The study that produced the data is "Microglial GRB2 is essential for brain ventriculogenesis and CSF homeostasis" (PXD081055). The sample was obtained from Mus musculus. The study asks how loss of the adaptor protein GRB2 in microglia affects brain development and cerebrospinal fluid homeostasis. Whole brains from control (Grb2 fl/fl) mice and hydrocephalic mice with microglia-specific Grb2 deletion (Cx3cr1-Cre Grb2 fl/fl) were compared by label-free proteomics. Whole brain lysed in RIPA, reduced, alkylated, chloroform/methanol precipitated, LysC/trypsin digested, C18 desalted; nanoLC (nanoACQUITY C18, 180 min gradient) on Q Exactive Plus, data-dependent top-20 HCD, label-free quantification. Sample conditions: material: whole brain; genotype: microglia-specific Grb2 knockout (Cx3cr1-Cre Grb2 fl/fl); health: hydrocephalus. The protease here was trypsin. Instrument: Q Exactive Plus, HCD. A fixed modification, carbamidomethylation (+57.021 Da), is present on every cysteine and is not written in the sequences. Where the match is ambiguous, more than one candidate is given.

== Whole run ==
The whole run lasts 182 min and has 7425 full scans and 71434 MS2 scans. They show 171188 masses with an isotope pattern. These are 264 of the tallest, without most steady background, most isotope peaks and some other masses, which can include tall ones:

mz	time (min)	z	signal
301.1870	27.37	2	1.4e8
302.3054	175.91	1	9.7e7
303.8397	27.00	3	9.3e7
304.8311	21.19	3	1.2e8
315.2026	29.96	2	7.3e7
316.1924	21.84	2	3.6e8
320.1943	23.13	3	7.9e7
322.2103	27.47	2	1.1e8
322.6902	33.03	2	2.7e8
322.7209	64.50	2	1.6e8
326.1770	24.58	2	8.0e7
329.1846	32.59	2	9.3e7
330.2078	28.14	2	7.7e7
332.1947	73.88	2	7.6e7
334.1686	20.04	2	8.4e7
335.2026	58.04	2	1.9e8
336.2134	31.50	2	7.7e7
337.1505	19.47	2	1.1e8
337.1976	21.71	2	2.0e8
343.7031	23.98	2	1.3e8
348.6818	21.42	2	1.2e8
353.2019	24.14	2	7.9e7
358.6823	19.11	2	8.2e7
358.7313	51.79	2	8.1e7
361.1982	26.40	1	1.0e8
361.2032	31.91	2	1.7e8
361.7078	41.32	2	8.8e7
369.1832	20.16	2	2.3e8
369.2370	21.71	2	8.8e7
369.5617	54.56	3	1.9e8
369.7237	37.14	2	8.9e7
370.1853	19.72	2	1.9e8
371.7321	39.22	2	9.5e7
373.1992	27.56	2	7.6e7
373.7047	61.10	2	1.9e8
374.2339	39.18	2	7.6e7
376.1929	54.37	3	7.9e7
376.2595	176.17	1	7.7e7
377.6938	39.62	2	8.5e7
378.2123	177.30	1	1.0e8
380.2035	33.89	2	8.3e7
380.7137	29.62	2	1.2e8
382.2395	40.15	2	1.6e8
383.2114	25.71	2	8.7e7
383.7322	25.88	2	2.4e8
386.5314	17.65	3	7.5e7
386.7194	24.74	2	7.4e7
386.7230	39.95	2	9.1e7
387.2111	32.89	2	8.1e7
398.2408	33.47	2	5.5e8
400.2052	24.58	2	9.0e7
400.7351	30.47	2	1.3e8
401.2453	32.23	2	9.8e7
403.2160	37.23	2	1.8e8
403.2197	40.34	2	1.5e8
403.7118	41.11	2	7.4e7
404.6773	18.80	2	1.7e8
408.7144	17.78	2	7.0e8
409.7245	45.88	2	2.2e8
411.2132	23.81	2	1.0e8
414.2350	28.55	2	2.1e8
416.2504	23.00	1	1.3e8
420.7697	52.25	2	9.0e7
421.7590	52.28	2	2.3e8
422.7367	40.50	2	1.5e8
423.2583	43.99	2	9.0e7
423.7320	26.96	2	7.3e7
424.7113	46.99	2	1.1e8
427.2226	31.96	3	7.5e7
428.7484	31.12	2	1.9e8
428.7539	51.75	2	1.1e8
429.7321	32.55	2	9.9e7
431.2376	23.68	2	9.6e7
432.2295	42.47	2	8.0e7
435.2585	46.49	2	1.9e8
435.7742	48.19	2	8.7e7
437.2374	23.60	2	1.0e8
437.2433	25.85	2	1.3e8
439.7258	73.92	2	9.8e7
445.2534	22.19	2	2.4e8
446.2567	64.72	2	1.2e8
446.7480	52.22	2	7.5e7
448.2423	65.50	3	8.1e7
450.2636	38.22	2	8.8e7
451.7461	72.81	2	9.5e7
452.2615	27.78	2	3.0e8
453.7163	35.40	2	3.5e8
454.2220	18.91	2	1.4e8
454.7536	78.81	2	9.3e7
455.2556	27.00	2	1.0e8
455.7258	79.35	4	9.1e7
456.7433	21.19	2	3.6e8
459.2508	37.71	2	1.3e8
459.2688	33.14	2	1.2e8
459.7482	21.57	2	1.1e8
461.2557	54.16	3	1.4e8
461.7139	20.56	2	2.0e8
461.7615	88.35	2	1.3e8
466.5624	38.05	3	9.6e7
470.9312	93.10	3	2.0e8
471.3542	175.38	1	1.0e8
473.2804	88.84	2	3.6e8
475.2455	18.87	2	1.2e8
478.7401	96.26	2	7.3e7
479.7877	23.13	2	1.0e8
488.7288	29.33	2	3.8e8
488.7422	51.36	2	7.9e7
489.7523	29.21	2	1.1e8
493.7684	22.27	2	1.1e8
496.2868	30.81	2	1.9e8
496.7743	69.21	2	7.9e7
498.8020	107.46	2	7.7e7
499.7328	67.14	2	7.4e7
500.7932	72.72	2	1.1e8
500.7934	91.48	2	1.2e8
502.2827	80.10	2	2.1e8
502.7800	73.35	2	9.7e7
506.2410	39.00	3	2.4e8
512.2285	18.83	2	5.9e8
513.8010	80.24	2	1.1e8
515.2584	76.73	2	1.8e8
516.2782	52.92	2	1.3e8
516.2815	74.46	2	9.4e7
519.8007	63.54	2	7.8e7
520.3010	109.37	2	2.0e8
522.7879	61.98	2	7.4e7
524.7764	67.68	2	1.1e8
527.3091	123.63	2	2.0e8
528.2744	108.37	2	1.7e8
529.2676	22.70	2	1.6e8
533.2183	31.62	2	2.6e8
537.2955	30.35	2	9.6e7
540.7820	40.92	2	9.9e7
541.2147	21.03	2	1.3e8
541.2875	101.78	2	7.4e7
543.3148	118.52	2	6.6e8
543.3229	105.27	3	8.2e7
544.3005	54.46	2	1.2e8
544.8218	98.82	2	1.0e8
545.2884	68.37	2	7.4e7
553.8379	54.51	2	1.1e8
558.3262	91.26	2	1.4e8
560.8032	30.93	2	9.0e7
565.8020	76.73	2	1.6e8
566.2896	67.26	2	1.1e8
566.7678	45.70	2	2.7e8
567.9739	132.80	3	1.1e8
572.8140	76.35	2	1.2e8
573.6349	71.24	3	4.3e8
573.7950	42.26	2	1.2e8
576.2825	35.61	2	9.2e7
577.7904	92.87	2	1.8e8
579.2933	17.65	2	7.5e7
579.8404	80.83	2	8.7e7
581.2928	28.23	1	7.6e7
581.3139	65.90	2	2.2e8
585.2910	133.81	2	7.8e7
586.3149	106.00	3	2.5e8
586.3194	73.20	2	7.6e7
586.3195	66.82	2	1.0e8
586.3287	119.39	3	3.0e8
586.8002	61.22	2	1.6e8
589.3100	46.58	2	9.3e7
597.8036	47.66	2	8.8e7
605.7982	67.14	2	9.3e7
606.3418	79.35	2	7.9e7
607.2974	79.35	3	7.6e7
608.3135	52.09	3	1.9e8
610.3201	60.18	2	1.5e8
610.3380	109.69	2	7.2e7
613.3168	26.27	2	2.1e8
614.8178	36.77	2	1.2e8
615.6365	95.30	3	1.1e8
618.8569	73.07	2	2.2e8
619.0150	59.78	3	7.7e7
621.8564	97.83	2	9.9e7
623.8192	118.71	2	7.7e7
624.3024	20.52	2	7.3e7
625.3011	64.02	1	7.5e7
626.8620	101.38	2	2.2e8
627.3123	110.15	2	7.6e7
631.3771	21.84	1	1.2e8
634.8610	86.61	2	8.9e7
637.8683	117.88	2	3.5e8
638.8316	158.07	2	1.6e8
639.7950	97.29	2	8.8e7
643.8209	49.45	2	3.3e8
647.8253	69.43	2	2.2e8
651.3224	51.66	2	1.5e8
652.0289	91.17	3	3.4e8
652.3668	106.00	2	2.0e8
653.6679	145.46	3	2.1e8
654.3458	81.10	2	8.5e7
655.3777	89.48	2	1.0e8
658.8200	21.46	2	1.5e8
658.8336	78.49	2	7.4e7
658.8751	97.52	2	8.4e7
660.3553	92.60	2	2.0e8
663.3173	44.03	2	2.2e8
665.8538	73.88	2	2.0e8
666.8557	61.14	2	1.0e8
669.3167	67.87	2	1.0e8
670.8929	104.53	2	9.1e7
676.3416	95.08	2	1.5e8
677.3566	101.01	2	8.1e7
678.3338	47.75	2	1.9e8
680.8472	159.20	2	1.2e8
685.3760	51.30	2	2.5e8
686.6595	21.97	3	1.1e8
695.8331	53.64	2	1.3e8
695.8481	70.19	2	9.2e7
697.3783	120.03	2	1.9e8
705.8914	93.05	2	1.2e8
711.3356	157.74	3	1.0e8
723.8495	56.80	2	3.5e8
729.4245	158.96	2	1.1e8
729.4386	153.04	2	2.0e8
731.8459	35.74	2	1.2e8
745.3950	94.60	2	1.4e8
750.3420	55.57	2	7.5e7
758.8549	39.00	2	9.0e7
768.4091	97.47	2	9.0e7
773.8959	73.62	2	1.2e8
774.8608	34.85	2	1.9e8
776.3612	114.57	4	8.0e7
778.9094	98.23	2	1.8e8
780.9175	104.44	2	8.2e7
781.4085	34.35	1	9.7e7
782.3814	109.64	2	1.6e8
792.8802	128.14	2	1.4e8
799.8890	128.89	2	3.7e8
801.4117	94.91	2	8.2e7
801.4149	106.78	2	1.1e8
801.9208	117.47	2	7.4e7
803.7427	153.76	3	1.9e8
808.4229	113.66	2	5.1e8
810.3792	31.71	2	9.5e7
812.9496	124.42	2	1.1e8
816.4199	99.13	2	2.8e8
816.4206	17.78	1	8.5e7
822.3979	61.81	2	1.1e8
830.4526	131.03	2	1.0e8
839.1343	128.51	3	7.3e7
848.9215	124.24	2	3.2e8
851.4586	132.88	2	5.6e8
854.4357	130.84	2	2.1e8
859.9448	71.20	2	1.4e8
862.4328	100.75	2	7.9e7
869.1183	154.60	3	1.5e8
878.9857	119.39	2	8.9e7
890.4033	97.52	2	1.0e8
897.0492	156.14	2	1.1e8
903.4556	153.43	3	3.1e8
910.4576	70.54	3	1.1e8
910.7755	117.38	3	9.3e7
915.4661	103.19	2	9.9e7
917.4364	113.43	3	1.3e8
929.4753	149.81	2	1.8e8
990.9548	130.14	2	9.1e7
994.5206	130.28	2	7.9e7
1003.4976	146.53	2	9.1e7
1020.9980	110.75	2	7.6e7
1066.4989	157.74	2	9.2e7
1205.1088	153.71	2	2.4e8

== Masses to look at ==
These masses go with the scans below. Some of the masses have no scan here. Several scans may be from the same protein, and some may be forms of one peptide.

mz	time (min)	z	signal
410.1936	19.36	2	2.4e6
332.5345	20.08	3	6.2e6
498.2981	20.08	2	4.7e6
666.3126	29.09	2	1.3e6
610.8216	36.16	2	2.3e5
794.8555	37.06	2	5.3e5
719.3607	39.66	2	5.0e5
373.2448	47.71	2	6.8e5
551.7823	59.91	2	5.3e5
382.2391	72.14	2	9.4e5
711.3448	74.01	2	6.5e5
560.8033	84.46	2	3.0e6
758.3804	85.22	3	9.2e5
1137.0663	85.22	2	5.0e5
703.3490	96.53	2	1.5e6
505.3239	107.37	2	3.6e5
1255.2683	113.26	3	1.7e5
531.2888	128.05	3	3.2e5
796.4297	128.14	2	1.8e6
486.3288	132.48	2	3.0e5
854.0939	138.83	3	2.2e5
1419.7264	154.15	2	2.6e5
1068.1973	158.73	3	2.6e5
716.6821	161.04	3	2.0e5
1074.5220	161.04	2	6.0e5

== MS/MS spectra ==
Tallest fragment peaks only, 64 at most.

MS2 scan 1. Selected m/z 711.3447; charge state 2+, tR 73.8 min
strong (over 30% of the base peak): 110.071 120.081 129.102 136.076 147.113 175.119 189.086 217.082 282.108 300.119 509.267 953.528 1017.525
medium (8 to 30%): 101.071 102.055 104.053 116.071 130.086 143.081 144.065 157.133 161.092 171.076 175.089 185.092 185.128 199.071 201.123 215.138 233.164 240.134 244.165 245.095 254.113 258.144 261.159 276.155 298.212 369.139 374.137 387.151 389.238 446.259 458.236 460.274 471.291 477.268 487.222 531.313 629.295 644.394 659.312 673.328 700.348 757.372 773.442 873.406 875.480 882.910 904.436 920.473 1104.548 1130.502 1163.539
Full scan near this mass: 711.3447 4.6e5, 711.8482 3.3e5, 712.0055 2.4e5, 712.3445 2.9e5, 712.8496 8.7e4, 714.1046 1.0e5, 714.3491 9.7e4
Suggested sequence: DTTSPM(+15.99)ELAALEK
Estimated confidence: near certain
Other candidates: none
Source protein: Phosphofurin acidic cluster sorting protein 1 (Pacs1, Q8K212)
Fragment assignments:
- 102.055: Imm-E
- 104.053: Imm-M
- 129.102: y1-H2O
- 130.086: y1-NH3
- 147.113: y1
- 189.086: a2
- 199.071: b2-H2O
- 217.082: b2
- 258.144: y2-H2O
- 276.155: y2
- 300.119: b3-H2O
- 374.137: int PM(+15.99)E
- 387.151: b4-H2O
- 389.238: y3
- 460.274: y4
- 477.268: y9-CH4SO(2+)
- 487.222: int PM(+15.99)EL
- 509.267: y9(2+)
- 531.313: y5
- 629.295: int PM(+15.99)ELAA
- 644.394: y6
- 773.442: y7
- 920.473: y8
- 953.528: y9-CH4SO
- 1017.525: y9
- 1104.548: y10
Likely co-fragmented peptide: ALLAPLASHEAGEAEPGSQER, 3+, precursor 711.69. Ions: y1 175.119, b2 185.128, b3 298.212, y6 673.328, y8 873.406, y11 1130.502

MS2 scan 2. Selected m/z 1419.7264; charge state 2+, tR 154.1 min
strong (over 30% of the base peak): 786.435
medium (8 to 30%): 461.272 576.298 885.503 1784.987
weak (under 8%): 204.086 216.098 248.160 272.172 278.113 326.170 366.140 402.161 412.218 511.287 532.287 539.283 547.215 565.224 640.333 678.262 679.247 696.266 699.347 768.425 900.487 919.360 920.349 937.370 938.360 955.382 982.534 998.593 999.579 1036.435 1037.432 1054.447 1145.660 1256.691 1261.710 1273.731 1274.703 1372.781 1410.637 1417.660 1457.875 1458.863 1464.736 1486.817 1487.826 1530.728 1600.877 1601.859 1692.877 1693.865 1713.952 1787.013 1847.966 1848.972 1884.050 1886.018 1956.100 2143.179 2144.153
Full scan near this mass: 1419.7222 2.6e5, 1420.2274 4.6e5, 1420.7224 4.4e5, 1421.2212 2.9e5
Suggested sequence: YNTDAMSTAVALNNVQFLVPIDGGVTK
Estimated confidence: near certain
Other candidates: none
Source protein: SH3-containing GRB2-like protein 3-interacting protein 1 (Sgip1, Q8VD37)
Fragment assignments:
- 216.098: int NT
- 248.160: y2
- 278.113: b2
- 326.170: int PID
- 402.161: int NTDA
- 461.272: y5
- 539.283: int PIDGGV
- 547.215: b5-H2O
- 565.224: b5
- 576.298: y6
- 678.262: b6-H2O
- 679.247: b6-NH3
- 696.266: b6
- 768.425: y8-H2O
- 786.435: y8
- 885.503: y9
- 937.370: b9-H2O
- 938.360: b9-NH3
- 955.382: b9
- 998.593: y10
- 1036.435: b10-H2O
- 1037.432: b10-NH3
- 1054.447: b10
- 1145.660: y11
- 1256.691: y12-NH3
- 1372.781: y13
- 1486.817: y14
- 1487.826: y14 13C
- 1600.877: y15
- 1713.952: y16
- 1784.987: y17
- 1884.050: y18
- 2143.179: y21

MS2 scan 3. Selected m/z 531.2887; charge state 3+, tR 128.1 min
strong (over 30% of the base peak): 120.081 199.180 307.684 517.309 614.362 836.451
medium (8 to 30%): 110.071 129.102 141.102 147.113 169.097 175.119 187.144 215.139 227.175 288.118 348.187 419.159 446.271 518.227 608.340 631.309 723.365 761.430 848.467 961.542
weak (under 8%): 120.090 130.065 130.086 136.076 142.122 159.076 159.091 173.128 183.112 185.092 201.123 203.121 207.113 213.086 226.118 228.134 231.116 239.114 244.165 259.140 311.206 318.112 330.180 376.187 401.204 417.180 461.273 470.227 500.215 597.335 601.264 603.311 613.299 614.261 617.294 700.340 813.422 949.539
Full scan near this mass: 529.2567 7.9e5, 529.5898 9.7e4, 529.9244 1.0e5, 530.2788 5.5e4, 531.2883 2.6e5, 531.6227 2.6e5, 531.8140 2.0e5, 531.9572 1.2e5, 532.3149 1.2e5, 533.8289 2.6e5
Suggested sequence: ITGEMVLSFPAGITR
Estimated confidence: near certain
Other candidates: none
Source protein: SH3-containing GRB2-like protein 3-interacting protein 1 (Sgip1, Q8VD37)
Fragment assignments:
- 120.081: Imm-F
- 141.102: int PA-CO
- 159.076: int TG
- 169.097: int PA
- 173.128: int LS-CO
- 175.119: y1
- 183.112: int LS-H2O
- 187.144: a2
- 201.123: int LS
- 203.121: int MV-CO
- 215.139: b2
- 226.118: int PAG
- 231.116: int MV
- 244.165: a3
- 259.140: y2-NH3
- 288.118: int TGE
- 307.684: y6(2+)
- 318.112: int GEM
- 401.204: b4
- 417.180: int GEMV
- 419.159: int TGEM
- 446.271: y4
- 517.309: y5
- 597.335: y6-NH3
- 613.299: b6-H2O
- 614.362: y6
- 631.309: b6
- 761.430: y7
- 813.422: b8-H2O
- 848.467: y8
- 961.542: y9
Likely co-fragmented peptide: LILDFLNSK, 2+, precursor 531.81. Ions: y1 147.113, b2 227.175, y3 348.187, y4 461.273, y5 608.340, y6 723.365, y7 836.451, y8 949.539

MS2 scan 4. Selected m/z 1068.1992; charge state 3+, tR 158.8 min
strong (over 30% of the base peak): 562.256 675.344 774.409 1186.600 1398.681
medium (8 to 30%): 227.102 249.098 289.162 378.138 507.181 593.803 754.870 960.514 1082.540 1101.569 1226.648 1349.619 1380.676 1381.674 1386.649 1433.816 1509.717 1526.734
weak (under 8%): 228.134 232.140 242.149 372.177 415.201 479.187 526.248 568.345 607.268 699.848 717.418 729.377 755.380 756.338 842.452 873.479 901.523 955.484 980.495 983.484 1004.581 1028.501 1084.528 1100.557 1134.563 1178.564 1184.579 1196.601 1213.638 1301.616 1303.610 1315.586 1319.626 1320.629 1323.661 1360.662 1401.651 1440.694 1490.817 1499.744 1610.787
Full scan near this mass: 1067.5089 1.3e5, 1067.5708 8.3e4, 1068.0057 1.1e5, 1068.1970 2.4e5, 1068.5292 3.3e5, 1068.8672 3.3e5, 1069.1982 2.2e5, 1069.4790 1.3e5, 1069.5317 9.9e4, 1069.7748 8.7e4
Suggested sequence: SVLDSLNLEEIYNSVQPDPESVVLGTDGGR
Estimated confidence: near certain
Other candidates: none
Source protein: SEC23-interacting protein (Sec23ip, Q6NZC7)
Fragment assignments:
- 227.102: int PE
- 228.134: int LN
- 232.140: y2
- 289.162: y3
- 372.177: int LEE
- 562.256: y6
- 593.803: y12(2+)
- 675.344: y7
- 699.848: y14(2+)
- 729.377: b7
- 754.870: y15-H2O(2+)
- 774.409: y8
- 842.452: b8
- 873.479: y9
- 960.514: y10
- 1082.540: b10-H2O
- 1100.557: b10
- 1186.600: y12
- 1196.601: b11-NH3
- 1213.638: b11
- 1301.616: y13
- 1380.676: y14-H2O
- 1381.674: y14-NH3
- 1398.681: y14
- 1499.744: y28-H2O(2+)
- 1509.717: y15-NH3
- 1526.734: y15

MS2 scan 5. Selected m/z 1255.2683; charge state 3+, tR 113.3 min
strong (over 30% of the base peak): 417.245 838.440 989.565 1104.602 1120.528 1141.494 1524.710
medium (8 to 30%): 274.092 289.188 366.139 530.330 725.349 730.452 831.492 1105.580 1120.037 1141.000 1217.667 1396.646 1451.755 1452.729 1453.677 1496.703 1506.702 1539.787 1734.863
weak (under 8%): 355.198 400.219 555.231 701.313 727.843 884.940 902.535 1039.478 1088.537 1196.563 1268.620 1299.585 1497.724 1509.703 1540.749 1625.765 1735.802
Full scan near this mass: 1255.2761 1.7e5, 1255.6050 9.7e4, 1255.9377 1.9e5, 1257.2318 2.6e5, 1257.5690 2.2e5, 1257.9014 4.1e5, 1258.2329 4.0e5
Suggested sequence: ASQLSTHLPTCAEGAPIGSGSSDSSM(+15.99)LDSATSLIQAAK as its M+1 isotope
Estimated confidence: very likely
Other candidates: none
Source protein: Catenin alpha-2 (Ctnna2, Q61301)
Fragment assignments:
- 289.188: y3
- 355.198: int PIGS
- 400.219: b4
- 417.245: y4
- 530.330: y5
- 725.349: b7
- 730.452: y7
- 831.492: y8
- 838.440: b8
- 902.535: y9
- 989.565: y10
- 1104.602: y11
- 1120.037: y23(2+)
- 1196.563: b11
- 1217.667: y12
- 1396.646: b13
- 1451.755: y14
- 1453.677: b14
- 1506.702: b15-H2O
- 1524.710: b15
- 1734.863: b17

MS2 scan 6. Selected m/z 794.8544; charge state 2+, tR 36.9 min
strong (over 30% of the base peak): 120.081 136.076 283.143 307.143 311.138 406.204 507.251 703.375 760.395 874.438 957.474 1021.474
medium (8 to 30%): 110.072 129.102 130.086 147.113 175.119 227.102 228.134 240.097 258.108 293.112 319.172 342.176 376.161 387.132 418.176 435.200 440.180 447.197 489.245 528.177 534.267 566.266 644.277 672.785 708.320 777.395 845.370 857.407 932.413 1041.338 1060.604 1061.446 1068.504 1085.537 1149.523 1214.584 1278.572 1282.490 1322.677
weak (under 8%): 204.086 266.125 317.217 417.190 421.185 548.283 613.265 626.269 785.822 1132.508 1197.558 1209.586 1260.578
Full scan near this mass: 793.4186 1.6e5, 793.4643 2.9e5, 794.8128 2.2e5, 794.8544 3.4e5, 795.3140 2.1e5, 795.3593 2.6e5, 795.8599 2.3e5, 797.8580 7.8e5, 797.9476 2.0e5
Suggested sequence: FYEQM(+15.99)NGPVTSGSR
Estimated confidence: near certain
Other candidates: none
Source protein: Isoform 3 of Elongation factor 1-delta (Eef1d, P57776-3) (or a close relative)
Fragment assignments:
- 120.081: Imm-F
- 136.076: Imm-Y
- 175.119: y1
- 240.097: int EQ-H2O
- 258.108: int EQ
- 283.143: a2
- 293.112: int YE
- 311.138: b2
- 319.172: y3
- 406.204: y4
- 440.180: b3
- 489.245: y5-H2O
- 507.251: y5
- 566.266: y11-H2O(2+)
- 703.375: y7
- 760.395: y8
- 857.407: y9-NH3
- 874.438: y9
- 957.474: y10-CH4SO
- 1021.474: y10
- 1085.537: y11-CH4SO
- 1132.508: y11-NH3
- 1149.523: y11
- 1278.572: y12

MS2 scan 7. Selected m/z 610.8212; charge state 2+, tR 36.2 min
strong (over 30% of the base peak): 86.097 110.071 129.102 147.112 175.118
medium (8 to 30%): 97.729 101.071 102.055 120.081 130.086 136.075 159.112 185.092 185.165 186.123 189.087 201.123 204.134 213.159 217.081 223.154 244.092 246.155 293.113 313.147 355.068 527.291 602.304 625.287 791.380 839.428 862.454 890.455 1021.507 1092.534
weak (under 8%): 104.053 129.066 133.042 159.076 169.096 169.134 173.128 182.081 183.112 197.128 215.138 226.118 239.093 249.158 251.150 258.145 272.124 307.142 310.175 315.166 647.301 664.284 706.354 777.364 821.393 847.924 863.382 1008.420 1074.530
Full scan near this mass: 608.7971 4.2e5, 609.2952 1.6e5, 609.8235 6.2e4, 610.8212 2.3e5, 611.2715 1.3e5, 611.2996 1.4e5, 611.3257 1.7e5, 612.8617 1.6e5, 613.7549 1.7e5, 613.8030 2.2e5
Suggested sequence: KASLDTSELEK
Estimated confidence: near certain
Other candidates: none
Source protein: Triple functional domain protein (Trio, Q0KL02)
Fragment assignments:
- 86.097: Imm-L/I
- 102.055: Imm-E
- 129.102: y1-H2O
- 130.086: y1-NH3
- 147.112: y1
- 183.112: b2-NH3
- 258.145: b5(2+)
- 602.304: precursor-NH3(2+)
- 706.354: y6
- 821.393: y7
- 1021.507: y9
- 1074.530: b10
- 1092.534: y10

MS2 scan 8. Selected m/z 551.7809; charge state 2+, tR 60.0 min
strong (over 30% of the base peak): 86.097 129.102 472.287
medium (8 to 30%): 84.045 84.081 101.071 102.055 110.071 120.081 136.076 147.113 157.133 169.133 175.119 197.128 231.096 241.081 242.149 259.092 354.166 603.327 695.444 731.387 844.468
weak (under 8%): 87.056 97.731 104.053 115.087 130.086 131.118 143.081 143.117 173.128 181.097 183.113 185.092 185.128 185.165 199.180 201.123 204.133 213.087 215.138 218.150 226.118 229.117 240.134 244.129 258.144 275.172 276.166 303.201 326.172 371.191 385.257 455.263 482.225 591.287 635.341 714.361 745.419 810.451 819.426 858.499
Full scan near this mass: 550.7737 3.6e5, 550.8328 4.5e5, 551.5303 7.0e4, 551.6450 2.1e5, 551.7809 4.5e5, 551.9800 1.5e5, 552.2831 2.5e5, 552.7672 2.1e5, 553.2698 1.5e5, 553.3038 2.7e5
Suggested sequence: EELQMPVTR
Estimated confidence: near certain
Other candidates: none
Source protein: Katanin p60 ATPase-containing subunit A-like 1 (Katnal1, Q8K0T4)
Fragment assignments:
- 84.045: Imm-E-H2O
- 86.097: Imm-L/I
- 101.071: Imm-Q
- 102.055: a1
- 104.053: Imm-M
- 169.133: int PV-CO
- 173.128: int VT-CO
- 175.119: y1
- 183.113: int VT-H2O
- 197.128: int PV
- 201.123: int VT
- 231.096: a2
- 241.081: b2-H2O
- 242.149: int LQ
- 259.092: b2
- 276.166: y2
- 354.166: b3-H2O
- 371.191: int ELQ
- 455.263: y4-NH3
- 472.287: y4
- 482.225: b4-H2O
- 603.327: y5
- 714.361: y6-NH3
- 731.387: y6
- 844.468: y7

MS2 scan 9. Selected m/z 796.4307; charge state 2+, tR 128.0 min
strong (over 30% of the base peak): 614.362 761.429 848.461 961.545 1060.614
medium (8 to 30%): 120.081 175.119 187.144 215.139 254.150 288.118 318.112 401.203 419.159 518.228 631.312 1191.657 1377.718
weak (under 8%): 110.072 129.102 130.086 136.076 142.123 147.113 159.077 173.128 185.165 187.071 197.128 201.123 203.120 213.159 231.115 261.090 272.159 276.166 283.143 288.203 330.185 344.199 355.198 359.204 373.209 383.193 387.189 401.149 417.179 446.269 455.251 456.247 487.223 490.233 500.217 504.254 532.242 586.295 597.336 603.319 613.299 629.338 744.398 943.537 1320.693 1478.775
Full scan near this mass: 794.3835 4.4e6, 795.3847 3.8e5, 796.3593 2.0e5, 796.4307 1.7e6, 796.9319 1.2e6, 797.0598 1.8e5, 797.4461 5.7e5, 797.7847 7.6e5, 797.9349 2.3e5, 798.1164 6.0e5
Same neutral mass as scan 3, in a different charge state and at about the same time. Recurring here: that scan's b4, b6, y1, y4, y6, y7, y8 and y9.
Suggested sequence: ITGEMVLSFPAGITR
Estimated confidence: near certain
Other candidates: none
Source protein: SH3-containing GRB2-like protein 3-interacting protein 1 (Sgip1, Q8VD37)
Fragment assignments:
- 120.081: Imm-F
- 159.077: int TG
- 173.128: int LS-CO
- 175.119: y1
- 185.165: int VL-CO
- 187.071: int GE
- 187.144: a2
- 197.128: b2-H2O
- 201.123: int LS
- 203.120: int MV-CO
- 213.159: int VL
- 215.139: b2
- 231.115: int MV
- 254.150: b3-H2O
- 261.090: int EM
- 272.159: b3
- 276.166: y2
- 288.118: int TGE
- 318.112: int GEM
- 344.199: int MVL
- 373.209: a4
- 383.193: b4-H2O
- 401.203: b4
- 417.179: int GEMV
- 419.159: int TGEM
- 446.269: y4
- 532.242: b5
- 597.336: y6-NH3
- 603.319: a6
- 613.299: b6-H2O
- 614.362: y6
- 631.312: b6
- 744.398: b7
- 761.429: y7
- 848.461: y8
- 943.537: y9-H2O
- 961.545: y9
- 1060.614: y10
- 1191.657: y11
- 1320.693: y12
- 1377.718: y13
- 1478.775: y14

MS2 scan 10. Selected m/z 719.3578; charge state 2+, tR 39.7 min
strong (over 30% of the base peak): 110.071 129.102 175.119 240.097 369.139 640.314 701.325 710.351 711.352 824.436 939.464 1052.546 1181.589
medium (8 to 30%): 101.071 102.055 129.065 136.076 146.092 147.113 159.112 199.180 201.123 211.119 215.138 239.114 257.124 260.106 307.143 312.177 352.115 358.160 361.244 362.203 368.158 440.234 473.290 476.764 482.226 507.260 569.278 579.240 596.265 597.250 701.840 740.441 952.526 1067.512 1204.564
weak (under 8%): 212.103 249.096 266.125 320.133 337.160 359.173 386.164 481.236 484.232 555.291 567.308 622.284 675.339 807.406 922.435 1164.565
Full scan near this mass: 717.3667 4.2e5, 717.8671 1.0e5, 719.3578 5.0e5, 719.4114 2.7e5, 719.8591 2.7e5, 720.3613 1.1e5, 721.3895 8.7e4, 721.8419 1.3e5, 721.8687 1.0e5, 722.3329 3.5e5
Suggested sequence: QQELDLAAEQHR
Estimated confidence: near certain
Other candidates: none
Source protein: Triple functional domain protein (Trio, Q0KL02)
Fragment assignments:
- 101.071: a1
- 102.055: Imm-E
- 110.071: Imm-H
- 175.119: y1
- 239.114: b2-H2O
- 240.097: b2-NH3
- 257.124: b2
- 266.125: int QH
- 312.177: y2
- 358.160: int ELD
- 368.158: b3-H2O
- 369.139: b3-NH3
- 386.164: b3
- 440.234: y3
- 481.236: b4-H2O
- 482.226: b4-NH3
- 569.278: y4
- 596.265: b5-H2O
- 597.250: b5-NH3
- 640.314: y5
- 710.351: precursor-H2O(2+)
- 711.352: y6
- 807.406: y7-NH3
- 824.436: y7
- 922.435: y8-NH3
- 939.464: y8
- 1052.546: y9
- 1164.565: y10-NH3
- 1181.589: y10

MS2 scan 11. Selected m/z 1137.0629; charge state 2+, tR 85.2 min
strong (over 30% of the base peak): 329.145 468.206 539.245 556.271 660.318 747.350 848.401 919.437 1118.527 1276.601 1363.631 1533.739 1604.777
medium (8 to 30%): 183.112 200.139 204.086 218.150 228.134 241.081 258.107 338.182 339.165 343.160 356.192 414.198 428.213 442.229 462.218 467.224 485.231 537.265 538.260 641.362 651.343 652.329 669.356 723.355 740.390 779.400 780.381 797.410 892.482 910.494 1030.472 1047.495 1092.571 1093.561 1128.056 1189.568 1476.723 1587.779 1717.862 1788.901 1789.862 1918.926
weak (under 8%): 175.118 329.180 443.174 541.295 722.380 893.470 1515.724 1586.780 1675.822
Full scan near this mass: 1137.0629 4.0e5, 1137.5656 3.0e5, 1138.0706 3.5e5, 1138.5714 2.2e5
Suggested sequence: QVQEAIAGISSAAQATSPTDEAK
Estimated confidence: near certain
Other candidates: none
Source protein: Catenin alpha-2 (Ctnna2, Q61301)
Fragment assignments:
- 200.139: a2
- 218.150: y2
- 228.134: b2
- 258.107: int QE
- 329.145: int QEA
- 329.180: y3-H2O
- 338.182: b3-H2O
- 339.165: b3-NH3
- 356.192: b3
- 428.213: int VQEA
- 442.229: int QEAI
- 443.174: int PTDE
- 462.218: y4
- 467.224: b4-H2O
- 468.206: b4-NH3
- 485.231: b4
- 538.260: b5-H2O
- 539.245: b5-NH3
- 556.271: b5
- 641.362: a6
- 651.343: b6-H2O
- 652.329: b6-NH3
- 660.318: y6
- 669.356: b6
- 722.380: b7-H2O
- 740.390: b7
- 747.350: y7
- 779.400: b8-H2O
- 780.381: b8-NH3
- 797.410: b8
- 848.401: y8
- 892.482: b9-H2O
- 893.470: b9-NH3
- 910.494: b9
- 919.437: y9
- 1030.472: y10-NH3
- 1047.495: y10
- 1118.527: y11
- 1128.056: precursor-H2O(2+)
- 1189.568: y12
- 1276.601: y13
- 1363.631: y14
- 1476.723: y15
- 1515.724: y16-H2O
- 1533.739: y16
- 1604.777: y17
- 1717.862: y18
- 1788.901: y19

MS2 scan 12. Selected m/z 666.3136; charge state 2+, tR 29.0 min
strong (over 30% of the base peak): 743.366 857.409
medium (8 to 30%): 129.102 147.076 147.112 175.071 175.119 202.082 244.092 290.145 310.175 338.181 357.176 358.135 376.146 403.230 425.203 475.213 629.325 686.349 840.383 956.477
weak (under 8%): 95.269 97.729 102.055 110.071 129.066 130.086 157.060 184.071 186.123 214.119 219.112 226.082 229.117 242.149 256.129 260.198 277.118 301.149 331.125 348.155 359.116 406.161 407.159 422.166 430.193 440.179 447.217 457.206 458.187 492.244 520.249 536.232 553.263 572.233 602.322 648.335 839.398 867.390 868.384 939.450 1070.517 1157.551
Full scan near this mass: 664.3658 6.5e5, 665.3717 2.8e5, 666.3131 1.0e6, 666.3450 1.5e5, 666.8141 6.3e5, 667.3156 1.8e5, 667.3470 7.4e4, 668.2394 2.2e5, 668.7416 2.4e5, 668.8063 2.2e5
Suggested sequence: SSSNVNGGPELDR
Estimated confidence: near certain
Other candidates: none
Source protein: Serine/threonine-protein kinase DCLK2 (Dclk2, Q6PGN3)
Fragment assignments:
- 102.055: Imm-E
- 147.076: a2
- 157.060: b2-H2O
- 175.071: b2
- 175.119: y1
- 184.071: int SN-H2O
- 186.123: int NV-CO
- 202.082: int SN
- 214.119: int NV
- 229.117: int LD
- 244.092: b3-H2O
- 290.145: y2
- 301.149: int SNV
- 358.135: b4-H2O
- 359.116: b4-NH3
- 376.146: b4
- 403.230: y3
- 447.217: a5
- 457.206: b5-H2O
- 458.187: b5-NH3
- 475.213: b5
- 572.233: b6-NH3
- 629.325: y5
- 686.349: y6
- 743.366: y7
- 839.398: y8-H2O
- 840.383: y8-NH3
- 857.409: y8
- 939.450: y9-NH3
- 956.477: y9
- 1070.517: y10
- 1157.551: y11

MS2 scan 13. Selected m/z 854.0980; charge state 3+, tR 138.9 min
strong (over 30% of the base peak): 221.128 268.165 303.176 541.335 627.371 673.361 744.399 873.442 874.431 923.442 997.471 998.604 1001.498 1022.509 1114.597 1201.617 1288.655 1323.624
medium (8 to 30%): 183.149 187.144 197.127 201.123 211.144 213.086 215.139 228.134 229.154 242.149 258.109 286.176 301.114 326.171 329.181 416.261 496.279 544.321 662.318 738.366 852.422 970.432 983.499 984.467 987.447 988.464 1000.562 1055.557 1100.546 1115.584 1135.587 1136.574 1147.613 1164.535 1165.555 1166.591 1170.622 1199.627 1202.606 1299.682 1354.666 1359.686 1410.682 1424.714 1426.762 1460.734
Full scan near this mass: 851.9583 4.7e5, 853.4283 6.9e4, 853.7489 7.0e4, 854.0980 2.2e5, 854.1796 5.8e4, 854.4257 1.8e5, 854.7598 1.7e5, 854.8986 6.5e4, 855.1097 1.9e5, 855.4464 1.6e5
Suggested sequence: NGESMLNAGLITASSLQEAEQLQR
Estimated confidence: near certain
Other candidates: none
Source protein: Triple functional domain protein (Trio, Q0KL02)
Fragment assignments:
- 242.149: int AGL
- 268.165: int ITA-H2O
- 286.176: int ITA
- 301.114: b3
- 303.176: y2
- 329.181: int SLQ
- 416.261: y3
- 544.321: y4
- 673.361: y5
- 744.399: y6
- 873.442: y7
- 970.432: b10-NH3
- 983.499: y8-H2O
- 984.467: y8-NH3
- 987.447: b10
- 1001.498: y8
- 1100.546: b11
- 1201.617: y10
- 1288.655: y11
- 1359.686: y12
- 1460.734: y13

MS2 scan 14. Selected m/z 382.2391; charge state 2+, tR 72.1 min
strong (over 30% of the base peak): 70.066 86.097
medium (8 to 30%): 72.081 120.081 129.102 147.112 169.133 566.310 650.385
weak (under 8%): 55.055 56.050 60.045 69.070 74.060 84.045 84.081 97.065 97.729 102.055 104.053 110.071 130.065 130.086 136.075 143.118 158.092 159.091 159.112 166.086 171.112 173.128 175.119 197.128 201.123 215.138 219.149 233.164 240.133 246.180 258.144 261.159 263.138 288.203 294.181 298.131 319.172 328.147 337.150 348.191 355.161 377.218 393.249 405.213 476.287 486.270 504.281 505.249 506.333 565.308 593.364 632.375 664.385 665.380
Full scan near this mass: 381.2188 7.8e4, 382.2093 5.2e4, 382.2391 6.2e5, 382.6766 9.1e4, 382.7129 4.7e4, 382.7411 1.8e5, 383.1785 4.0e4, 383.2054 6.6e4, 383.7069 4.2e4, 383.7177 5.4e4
Suggested sequence: LGSLFVK
Estimated confidence: near certain
Other candidates: none
Source protein: Triple functional domain protein (Trio, Q0KL02) (or a close relative)
Fragment assignments:
- 60.045: Imm-S
- 72.081: Imm-V
- 84.081: Imm-K-NH3
- 86.097: Imm-L/I
- 120.081: Imm-F
- 129.102: y1-H2O
- 130.086: y1-NH3
- 143.118: a2
- 147.112: y1
- 171.112: b2
- 173.128: int SL-CO
- 201.123: int SL
- 233.164: int LF-CO
- 240.133: b3-H2O
- 246.180: y2
- 258.144: b3
- 261.159: int LF
- 348.191: int SLF
- 393.249: y3
- 405.213: int GSLF
- 506.333: y4
- 593.364: y5
- 632.375: y6-H2O
- 650.385: y6

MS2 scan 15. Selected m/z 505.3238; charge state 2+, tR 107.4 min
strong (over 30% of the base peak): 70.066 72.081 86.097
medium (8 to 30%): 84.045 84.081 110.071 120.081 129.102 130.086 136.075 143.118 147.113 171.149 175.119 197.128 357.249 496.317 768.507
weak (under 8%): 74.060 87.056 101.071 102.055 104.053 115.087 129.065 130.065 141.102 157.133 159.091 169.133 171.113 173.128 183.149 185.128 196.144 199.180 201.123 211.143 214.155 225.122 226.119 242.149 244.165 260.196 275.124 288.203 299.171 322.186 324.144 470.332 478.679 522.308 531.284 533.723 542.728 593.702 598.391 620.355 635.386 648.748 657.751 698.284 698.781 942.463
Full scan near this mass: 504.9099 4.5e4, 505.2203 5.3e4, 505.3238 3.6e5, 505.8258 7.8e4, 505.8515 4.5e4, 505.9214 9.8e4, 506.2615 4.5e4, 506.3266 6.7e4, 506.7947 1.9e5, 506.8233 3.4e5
Suggested sequence: QLGLQLPLK
Estimated confidence: near certain
Other candidates: none
Source protein: Hepatocyte growth factor receptor (Met, P16056)
Fragment assignments:
- 70.066: Imm-P
- 84.045: Imm-Q-NH3
- 84.081: Imm-K-NH3
- 86.097: Imm-L/I
- 101.071: a1
- 129.102: y1-H2O
- 130.086: y1-NH3
- 147.113: y1
- 214.155: a2
- 225.122: b2-NH3
- 242.149: b2
- 260.196: y2
- 299.171: b3
- 357.249: y3
- 470.332: y4
- 496.317: precursor-H2O(2+)
- 522.308: b5-H2O
- 598.391: y5
- 635.386: b6-H2O

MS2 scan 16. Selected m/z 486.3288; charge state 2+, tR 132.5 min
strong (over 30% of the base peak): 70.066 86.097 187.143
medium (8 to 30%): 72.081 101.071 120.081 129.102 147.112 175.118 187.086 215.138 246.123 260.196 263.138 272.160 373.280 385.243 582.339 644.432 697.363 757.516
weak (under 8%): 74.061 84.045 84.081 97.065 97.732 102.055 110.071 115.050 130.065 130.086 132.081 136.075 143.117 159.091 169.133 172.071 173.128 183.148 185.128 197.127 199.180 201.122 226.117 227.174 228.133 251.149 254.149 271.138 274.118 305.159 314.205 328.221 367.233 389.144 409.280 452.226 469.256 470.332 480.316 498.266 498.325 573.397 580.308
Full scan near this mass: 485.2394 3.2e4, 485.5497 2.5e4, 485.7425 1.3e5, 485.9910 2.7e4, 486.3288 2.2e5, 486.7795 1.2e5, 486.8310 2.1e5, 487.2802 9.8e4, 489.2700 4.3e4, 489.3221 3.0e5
Suggested sequence: TLLASILLK
Estimated confidence: near certain
Other candidates: none
Source protein: Ras GTPase-activating protein 1 (Rasa1, E9PYG6)
Fragment assignments:
- 74.061: a1
- 84.081: Imm-K-NH3
- 86.097: Imm-L/I
- 129.102: y1-H2O
- 130.086: y1-NH3
- 147.112: y1
- 173.128: int SI-CO
- 185.128: int LA
- 187.143: a2
- 197.127: b2-H2O
- 199.180: int LL-CO
- 201.122: int SI
- 215.138: b2
- 227.174: int LL
- 254.149: int LAS-H2O
- 260.196: y2
- 272.160: int LAS
- 314.205: y6-NH3(2+)
- 328.221: b3
- 373.280: y3
- 385.243: int LLAS
- 573.397: y5
- 644.432: y6
- 757.516: y7

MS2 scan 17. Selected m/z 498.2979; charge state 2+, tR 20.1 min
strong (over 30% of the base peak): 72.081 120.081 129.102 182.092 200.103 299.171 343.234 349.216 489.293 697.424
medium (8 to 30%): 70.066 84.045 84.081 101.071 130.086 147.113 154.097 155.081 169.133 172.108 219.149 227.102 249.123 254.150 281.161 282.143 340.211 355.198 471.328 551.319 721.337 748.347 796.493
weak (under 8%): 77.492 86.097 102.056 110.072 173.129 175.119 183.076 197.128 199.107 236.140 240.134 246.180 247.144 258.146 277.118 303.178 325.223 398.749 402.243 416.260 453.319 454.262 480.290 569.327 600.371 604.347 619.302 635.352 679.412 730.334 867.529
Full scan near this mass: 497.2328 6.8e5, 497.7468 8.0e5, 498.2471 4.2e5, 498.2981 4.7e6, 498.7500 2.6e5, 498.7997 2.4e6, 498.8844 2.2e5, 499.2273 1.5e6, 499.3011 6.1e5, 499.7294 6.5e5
Suggested sequence: QAVPEKPVK
Estimated confidence: near certain
Other candidates: none
Source protein: Activated RNA polymerase II transcriptional coactivator p15 (Sub1, P11031)
Fragment assignments:
- 70.066: Imm-P
- 72.081: Imm-V
- 84.045: Imm-E-H2O
- 84.081: Imm-K-NH3
- 101.071: a1
- 102.056: Imm-E
- 129.102: y1-H2O
- 130.086: y1-NH3
- 147.113: y1
- 169.133: int VP-CO
- 172.108: a2
- 182.092: b2-H2O
- 183.076: b2-NH3
- 197.128: int VP
- 199.107: int PE-CO
- 200.103: b2
- 227.102: int PE
- 240.134: int EK-H2O
- 246.180: y2
- 258.146: int EK
- 281.161: b3-H2O
- 282.143: b3-NH3
- 299.171: b3
- 325.223: y3-H2O
- 340.211: y6-H2O(2+)
- 343.234: y3
- 349.216: y6(2+)
- 355.198: int PEK
- 398.749: y7(2+)
- 453.319: y4-H2O
- 454.262: int VPEK
- 471.328: y4
- 489.293: precursor-H2O(2+)
- 551.319: int PEKPV
- 600.371: y5
- 635.352: b6-H2O
- 679.412: y6-H2O
- 697.424: y6
- 796.493: y7
- 867.529: y8

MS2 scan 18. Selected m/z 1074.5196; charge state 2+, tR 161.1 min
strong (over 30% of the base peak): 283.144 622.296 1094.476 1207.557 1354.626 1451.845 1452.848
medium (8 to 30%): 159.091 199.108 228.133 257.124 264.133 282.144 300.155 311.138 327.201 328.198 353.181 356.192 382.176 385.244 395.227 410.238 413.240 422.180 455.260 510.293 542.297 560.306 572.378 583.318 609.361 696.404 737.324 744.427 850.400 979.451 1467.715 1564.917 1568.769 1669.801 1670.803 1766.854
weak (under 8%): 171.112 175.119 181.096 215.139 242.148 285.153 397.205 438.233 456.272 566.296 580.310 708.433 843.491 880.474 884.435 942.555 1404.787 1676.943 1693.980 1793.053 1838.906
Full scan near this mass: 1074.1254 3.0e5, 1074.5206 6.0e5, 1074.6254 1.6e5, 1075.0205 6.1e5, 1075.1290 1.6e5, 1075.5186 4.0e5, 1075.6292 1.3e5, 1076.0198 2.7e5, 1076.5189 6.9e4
Suggested sequence: FYAPTTIFIDEIDSICSR
Estimated confidence: near certain
Other candidates: none
Source protein: Katanin p60 ATPase-containing subunit A-like 1 (Katnal1, Q8K0T4)
Fragment assignments:
- 171.112: int PT-CO
- 175.119: y1
- 181.096: int PT-H2O
- 199.108: int PT
- 215.139: int TI
- 282.144: int PTT-H2O
- 283.144: a2
- 300.155: int PTT
- 311.138: b2
- 382.176: b3
- 413.240: int PTTI
- 422.180: y3
- 560.306: int PTTIF
- 622.296: y5
- 737.324: y6
- 850.400: y7
- 979.451: y8
- 1094.476: y9
- 1207.557: y10
- 1354.626: y11
- 1467.715: y12
- 1568.769: y13
- 1669.801: y14
- 1670.803: y14 13C
- 1766.854: y15
Likely co-fragmented peptide: AGQVVQIPVAEIVVGDIAQIK, 2+, precursor 1074.13. Ions: b3 257.124, b4 356.192, b5 455.260, y5 572.378, b6 583.318, b7 696.404, y7 744.427, y8 843.491, y9 942.555, y14 1451.845, y15 1564.917

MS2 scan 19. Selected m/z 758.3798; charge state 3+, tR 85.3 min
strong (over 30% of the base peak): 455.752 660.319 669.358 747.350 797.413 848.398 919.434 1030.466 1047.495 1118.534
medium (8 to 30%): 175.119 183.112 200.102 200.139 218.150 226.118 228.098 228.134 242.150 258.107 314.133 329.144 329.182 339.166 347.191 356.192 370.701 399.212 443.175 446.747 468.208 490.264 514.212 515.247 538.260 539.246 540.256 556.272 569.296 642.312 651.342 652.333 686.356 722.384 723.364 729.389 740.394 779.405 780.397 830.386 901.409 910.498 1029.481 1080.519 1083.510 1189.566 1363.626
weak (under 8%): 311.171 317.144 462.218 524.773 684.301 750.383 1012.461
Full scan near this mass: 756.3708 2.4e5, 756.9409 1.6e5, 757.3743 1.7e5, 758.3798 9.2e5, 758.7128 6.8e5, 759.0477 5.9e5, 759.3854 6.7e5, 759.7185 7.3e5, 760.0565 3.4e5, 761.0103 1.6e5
The same neutral mass as scan 11, at another charge and at about the same time. Shared peaks include scan 11's y6, y7, y8, y9, y10, y11, y12 and y14.
Suggested sequence: QVQEAIAGISSAAQATSPTDEAK
Estimated confidence: near certain
Other candidates: none
Source protein: Catenin alpha-2 (Ctnna2, Q61301)
Fragment assignments:
- 200.102: int AQ
- 200.139: a2
- 218.150: y2
- 228.134: b2
- 242.150: int IAG
- 258.107: int QE
- 314.133: int PTD
- 317.144: int SSAA
- 329.144: int QEA
- 329.182: y3-H2O
- 339.166: b3-NH3
- 347.191: y3
- 356.192: b3
- 443.175: int PTDE
- 462.218: y4
- 468.208: b4-NH3
- 514.212: int PTDEA
- 515.247: y10-H2O(2+)
- 538.260: b5-H2O
- 539.246: b5-NH3
- 556.272: b5
- 642.312: y6-H2O
- 651.342: b6-H2O
- 652.333: b6-NH3
- 660.319: y6
- 669.358: b6
- 722.384: b7-H2O
- 723.364: b7-NH3
- 740.394: b7
- 747.350: y7
- 779.405: b8-H2O
- 797.413: b8
- 830.386: y8-H2O
- 848.398: y8
- 910.498: b9
- 919.434: y9
- 1029.481: y10-H2O
- 1030.466: y10-NH3
- 1047.495: y10
- 1118.534: y11
- 1189.566: y12
- 1363.626: y14

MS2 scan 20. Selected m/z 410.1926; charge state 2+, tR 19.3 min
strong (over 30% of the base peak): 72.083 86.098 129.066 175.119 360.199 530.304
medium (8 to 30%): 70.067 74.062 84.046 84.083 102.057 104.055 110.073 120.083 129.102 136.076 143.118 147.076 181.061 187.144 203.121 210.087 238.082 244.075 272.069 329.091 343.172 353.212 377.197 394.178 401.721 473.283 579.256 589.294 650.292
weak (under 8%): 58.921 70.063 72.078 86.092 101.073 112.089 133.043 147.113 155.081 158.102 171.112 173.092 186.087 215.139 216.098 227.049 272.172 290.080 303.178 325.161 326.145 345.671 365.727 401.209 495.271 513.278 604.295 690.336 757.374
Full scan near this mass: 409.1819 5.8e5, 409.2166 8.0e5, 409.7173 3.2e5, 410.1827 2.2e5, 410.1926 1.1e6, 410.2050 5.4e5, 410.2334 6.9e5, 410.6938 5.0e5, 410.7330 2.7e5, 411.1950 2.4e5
Suggested sequence: ECGLGQR
Estimated confidence: near certain
Other candidates: none
Source protein: SH3-containing GRB2-like protein 3-interacting protein 1 (Sgip1, Q8VD37)
Fragment assignments:
- 86.098: Imm-L/I
- 102.057: a1
- 133.043: Imm-C(cam)
- 175.119: y1
- 272.069: b2-H2O
- 290.080: b2
- 303.178: y2
- 329.091: b3-H2O
- 343.172: y3-NH3
- 345.671: y6(2+)
- 360.199: y3
- 473.283: y4
- 513.278: y5-NH3
- 530.304: y5
- 690.336: y6

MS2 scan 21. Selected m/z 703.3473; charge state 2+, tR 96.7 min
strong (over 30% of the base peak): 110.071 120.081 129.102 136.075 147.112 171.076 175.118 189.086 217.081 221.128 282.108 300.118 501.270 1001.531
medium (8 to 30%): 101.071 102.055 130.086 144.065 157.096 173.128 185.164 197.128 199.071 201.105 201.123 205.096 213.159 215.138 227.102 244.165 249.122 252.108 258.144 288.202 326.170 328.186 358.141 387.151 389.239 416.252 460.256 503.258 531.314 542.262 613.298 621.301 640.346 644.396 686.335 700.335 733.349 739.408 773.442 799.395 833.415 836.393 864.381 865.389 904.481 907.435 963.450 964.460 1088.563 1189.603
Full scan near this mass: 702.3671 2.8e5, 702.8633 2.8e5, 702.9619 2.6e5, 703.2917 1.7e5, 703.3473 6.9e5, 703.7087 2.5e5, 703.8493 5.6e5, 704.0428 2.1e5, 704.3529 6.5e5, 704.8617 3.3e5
Relative to scan 1, this peptide measures about 15.99 Da lighter. Shared peaks include that scan's b2, y1, y3, y5, y6 and y7. Moved by the same mass, divided by the ion's charge: that scan's y8 to 904.481, y9 to 1001.531, y9(2+) to 501.270, y10 to 1088.563.
Suggested sequence: DTTSPMELAALEK
Estimated confidence: near certain
Other candidates: none
Source protein: Phosphofurin acidic cluster sorting protein 1 (Pacs1, Q8K212)
Fragment assignments:
- 102.055: Imm-E
- 129.102: y1-H2O
- 130.086: y1-NH3
- 147.112: y1
- 189.086: a2
- 199.071: b2-H2O
- 217.081: b2
- 258.144: y2-H2O
- 300.118: b3-H2O
- 358.141: int PME
- 387.151: b4-H2O
- 389.239: y3
- 501.270: y9(2+)
- 531.314: y5
- 542.262: int PMELA
- 613.298: int PMELAA
- 644.396: y6
- 773.442: y7
- 904.481: y8
- 1001.531: y9
- 1088.563: y10
- 1189.603: y11

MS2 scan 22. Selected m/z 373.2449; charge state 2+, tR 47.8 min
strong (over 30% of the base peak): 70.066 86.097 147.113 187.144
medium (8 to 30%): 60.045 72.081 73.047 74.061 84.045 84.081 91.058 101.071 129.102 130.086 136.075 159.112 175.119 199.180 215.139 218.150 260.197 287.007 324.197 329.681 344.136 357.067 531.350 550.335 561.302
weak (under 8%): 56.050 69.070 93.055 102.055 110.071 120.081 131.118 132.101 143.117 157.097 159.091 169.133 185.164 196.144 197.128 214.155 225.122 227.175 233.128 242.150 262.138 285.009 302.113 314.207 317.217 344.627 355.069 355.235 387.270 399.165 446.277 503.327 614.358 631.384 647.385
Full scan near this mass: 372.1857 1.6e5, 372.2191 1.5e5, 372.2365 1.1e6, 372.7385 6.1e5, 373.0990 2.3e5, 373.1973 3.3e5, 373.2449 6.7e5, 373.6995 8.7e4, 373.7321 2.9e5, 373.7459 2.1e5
Suggested sequence: TLTLVAK
Estimated confidence: very likely
Other candidates: none
Source protein: Ras GTPase-activating protein 1 (Rasa1, E9PYG6)
Fragment assignments:
- 72.081: Imm-V
- 74.061: a1
- 84.081: Imm-K-NH3
- 86.097: Imm-L/I
- 129.102: y1-H2O
- 130.086: y1-NH3
- 147.113: y1
- 187.144: a2
- 197.128: b2-H2O
- 215.139: b2
- 218.150: y2
- 314.207: y6-NH3(2+)
- 317.217: y3
- 531.350: y5

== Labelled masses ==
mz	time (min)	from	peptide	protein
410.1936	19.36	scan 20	ECGLGQR	Sgip1
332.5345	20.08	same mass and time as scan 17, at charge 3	QAVPEKPVK	Sub1
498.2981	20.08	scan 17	QAVPEKPVK	Sub1
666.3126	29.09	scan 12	SSSNVNGGPELDR	Dclk2
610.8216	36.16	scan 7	KASLDTSELEK	Trio
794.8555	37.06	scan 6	FYEQM(+15.99)NGPVTSGSR	Eef1d (or a close relative)
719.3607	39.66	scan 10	QQELDLAAEQHR	Trio
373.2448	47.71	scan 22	TLTLVAK	Rasa1
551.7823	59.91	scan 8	EELQMPVTR	Katnal1
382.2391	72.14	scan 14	LGSLFVK	Trio (or a close relative)
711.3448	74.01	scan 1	DTTSPM(+15.99)ELAALEK	Pacs1
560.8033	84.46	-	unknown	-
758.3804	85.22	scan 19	QVQEAIAGISSAAQATSPTDEAK	Ctnna2
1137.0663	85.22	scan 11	QVQEAIAGISSAAQATSPTDEAK	Ctnna2
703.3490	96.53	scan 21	DTTSPMELAALEK	Pacs1
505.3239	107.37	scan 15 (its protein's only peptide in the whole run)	QLGLQLPLK	Met (rests on one peptide)
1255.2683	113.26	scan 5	ASQLSTHLPTCAEGAPIGSGSSDSSM(+15.99)LDSATSLIQAAK as its M+1 isotope	Ctnna2
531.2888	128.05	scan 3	ITGEMVLSFPAGITR	Sgip1
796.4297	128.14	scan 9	ITGEMVLSFPAGITR	Sgip1
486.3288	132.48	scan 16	TLLASILLK	Rasa1
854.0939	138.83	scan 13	NGESMLNAGLITASSLQEAEQLQR	Trio
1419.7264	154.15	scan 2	YNTDAMSTAVALNNVQFLVPIDGGVTK	Sgip1
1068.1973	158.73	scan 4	SVLDSLNLEEIYNSVQPDPESVVLGTDGGR	Sec23ip
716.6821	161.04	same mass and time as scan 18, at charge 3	FYAPTTIFIDEIDSICSR	Katnal1
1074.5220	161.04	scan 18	FYAPTTIFIDEIDSICSR	Katnal1

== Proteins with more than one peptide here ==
- Scans 2, 3, 9 and 20: 3 peptides of SH3-containing GRB2-like protein 3-interacting protein 1 (Sgip1, Q8VD37). These scans cover residues 401-407, 564-578 and 687-713 of its 806 residues.
- Scans 5, 11 and 19: 2 peptides of Catenin alpha-2 (Ctnna2, Q61301). These scans cover residues 246-268 and 833-870 of its 953 residues.
- Scans 7, 10, 13 and 14: 4 peptides of Triple functional domain protein (Trio, Q0KL02). These scans cover residues 889-900, 925-948, 2044-2050 and 2120-2130 of its 3102 residues. 1 of the peptides could also come from a close relative.
- Scans 8 and 18: 2 peptides of Katanin p60 ATPase-containing subunit A-like 1 (Katnal1, Q8K0T4). These scans cover residues 296-313 and 448-456 of its 488 residues.
- Scans 16 and 22: 2 peptides of Ras GTPase-activating protein 1 (Rasa1, E9PYG6). These scans cover residues 741-749 and 920-926 of its 1038 residues.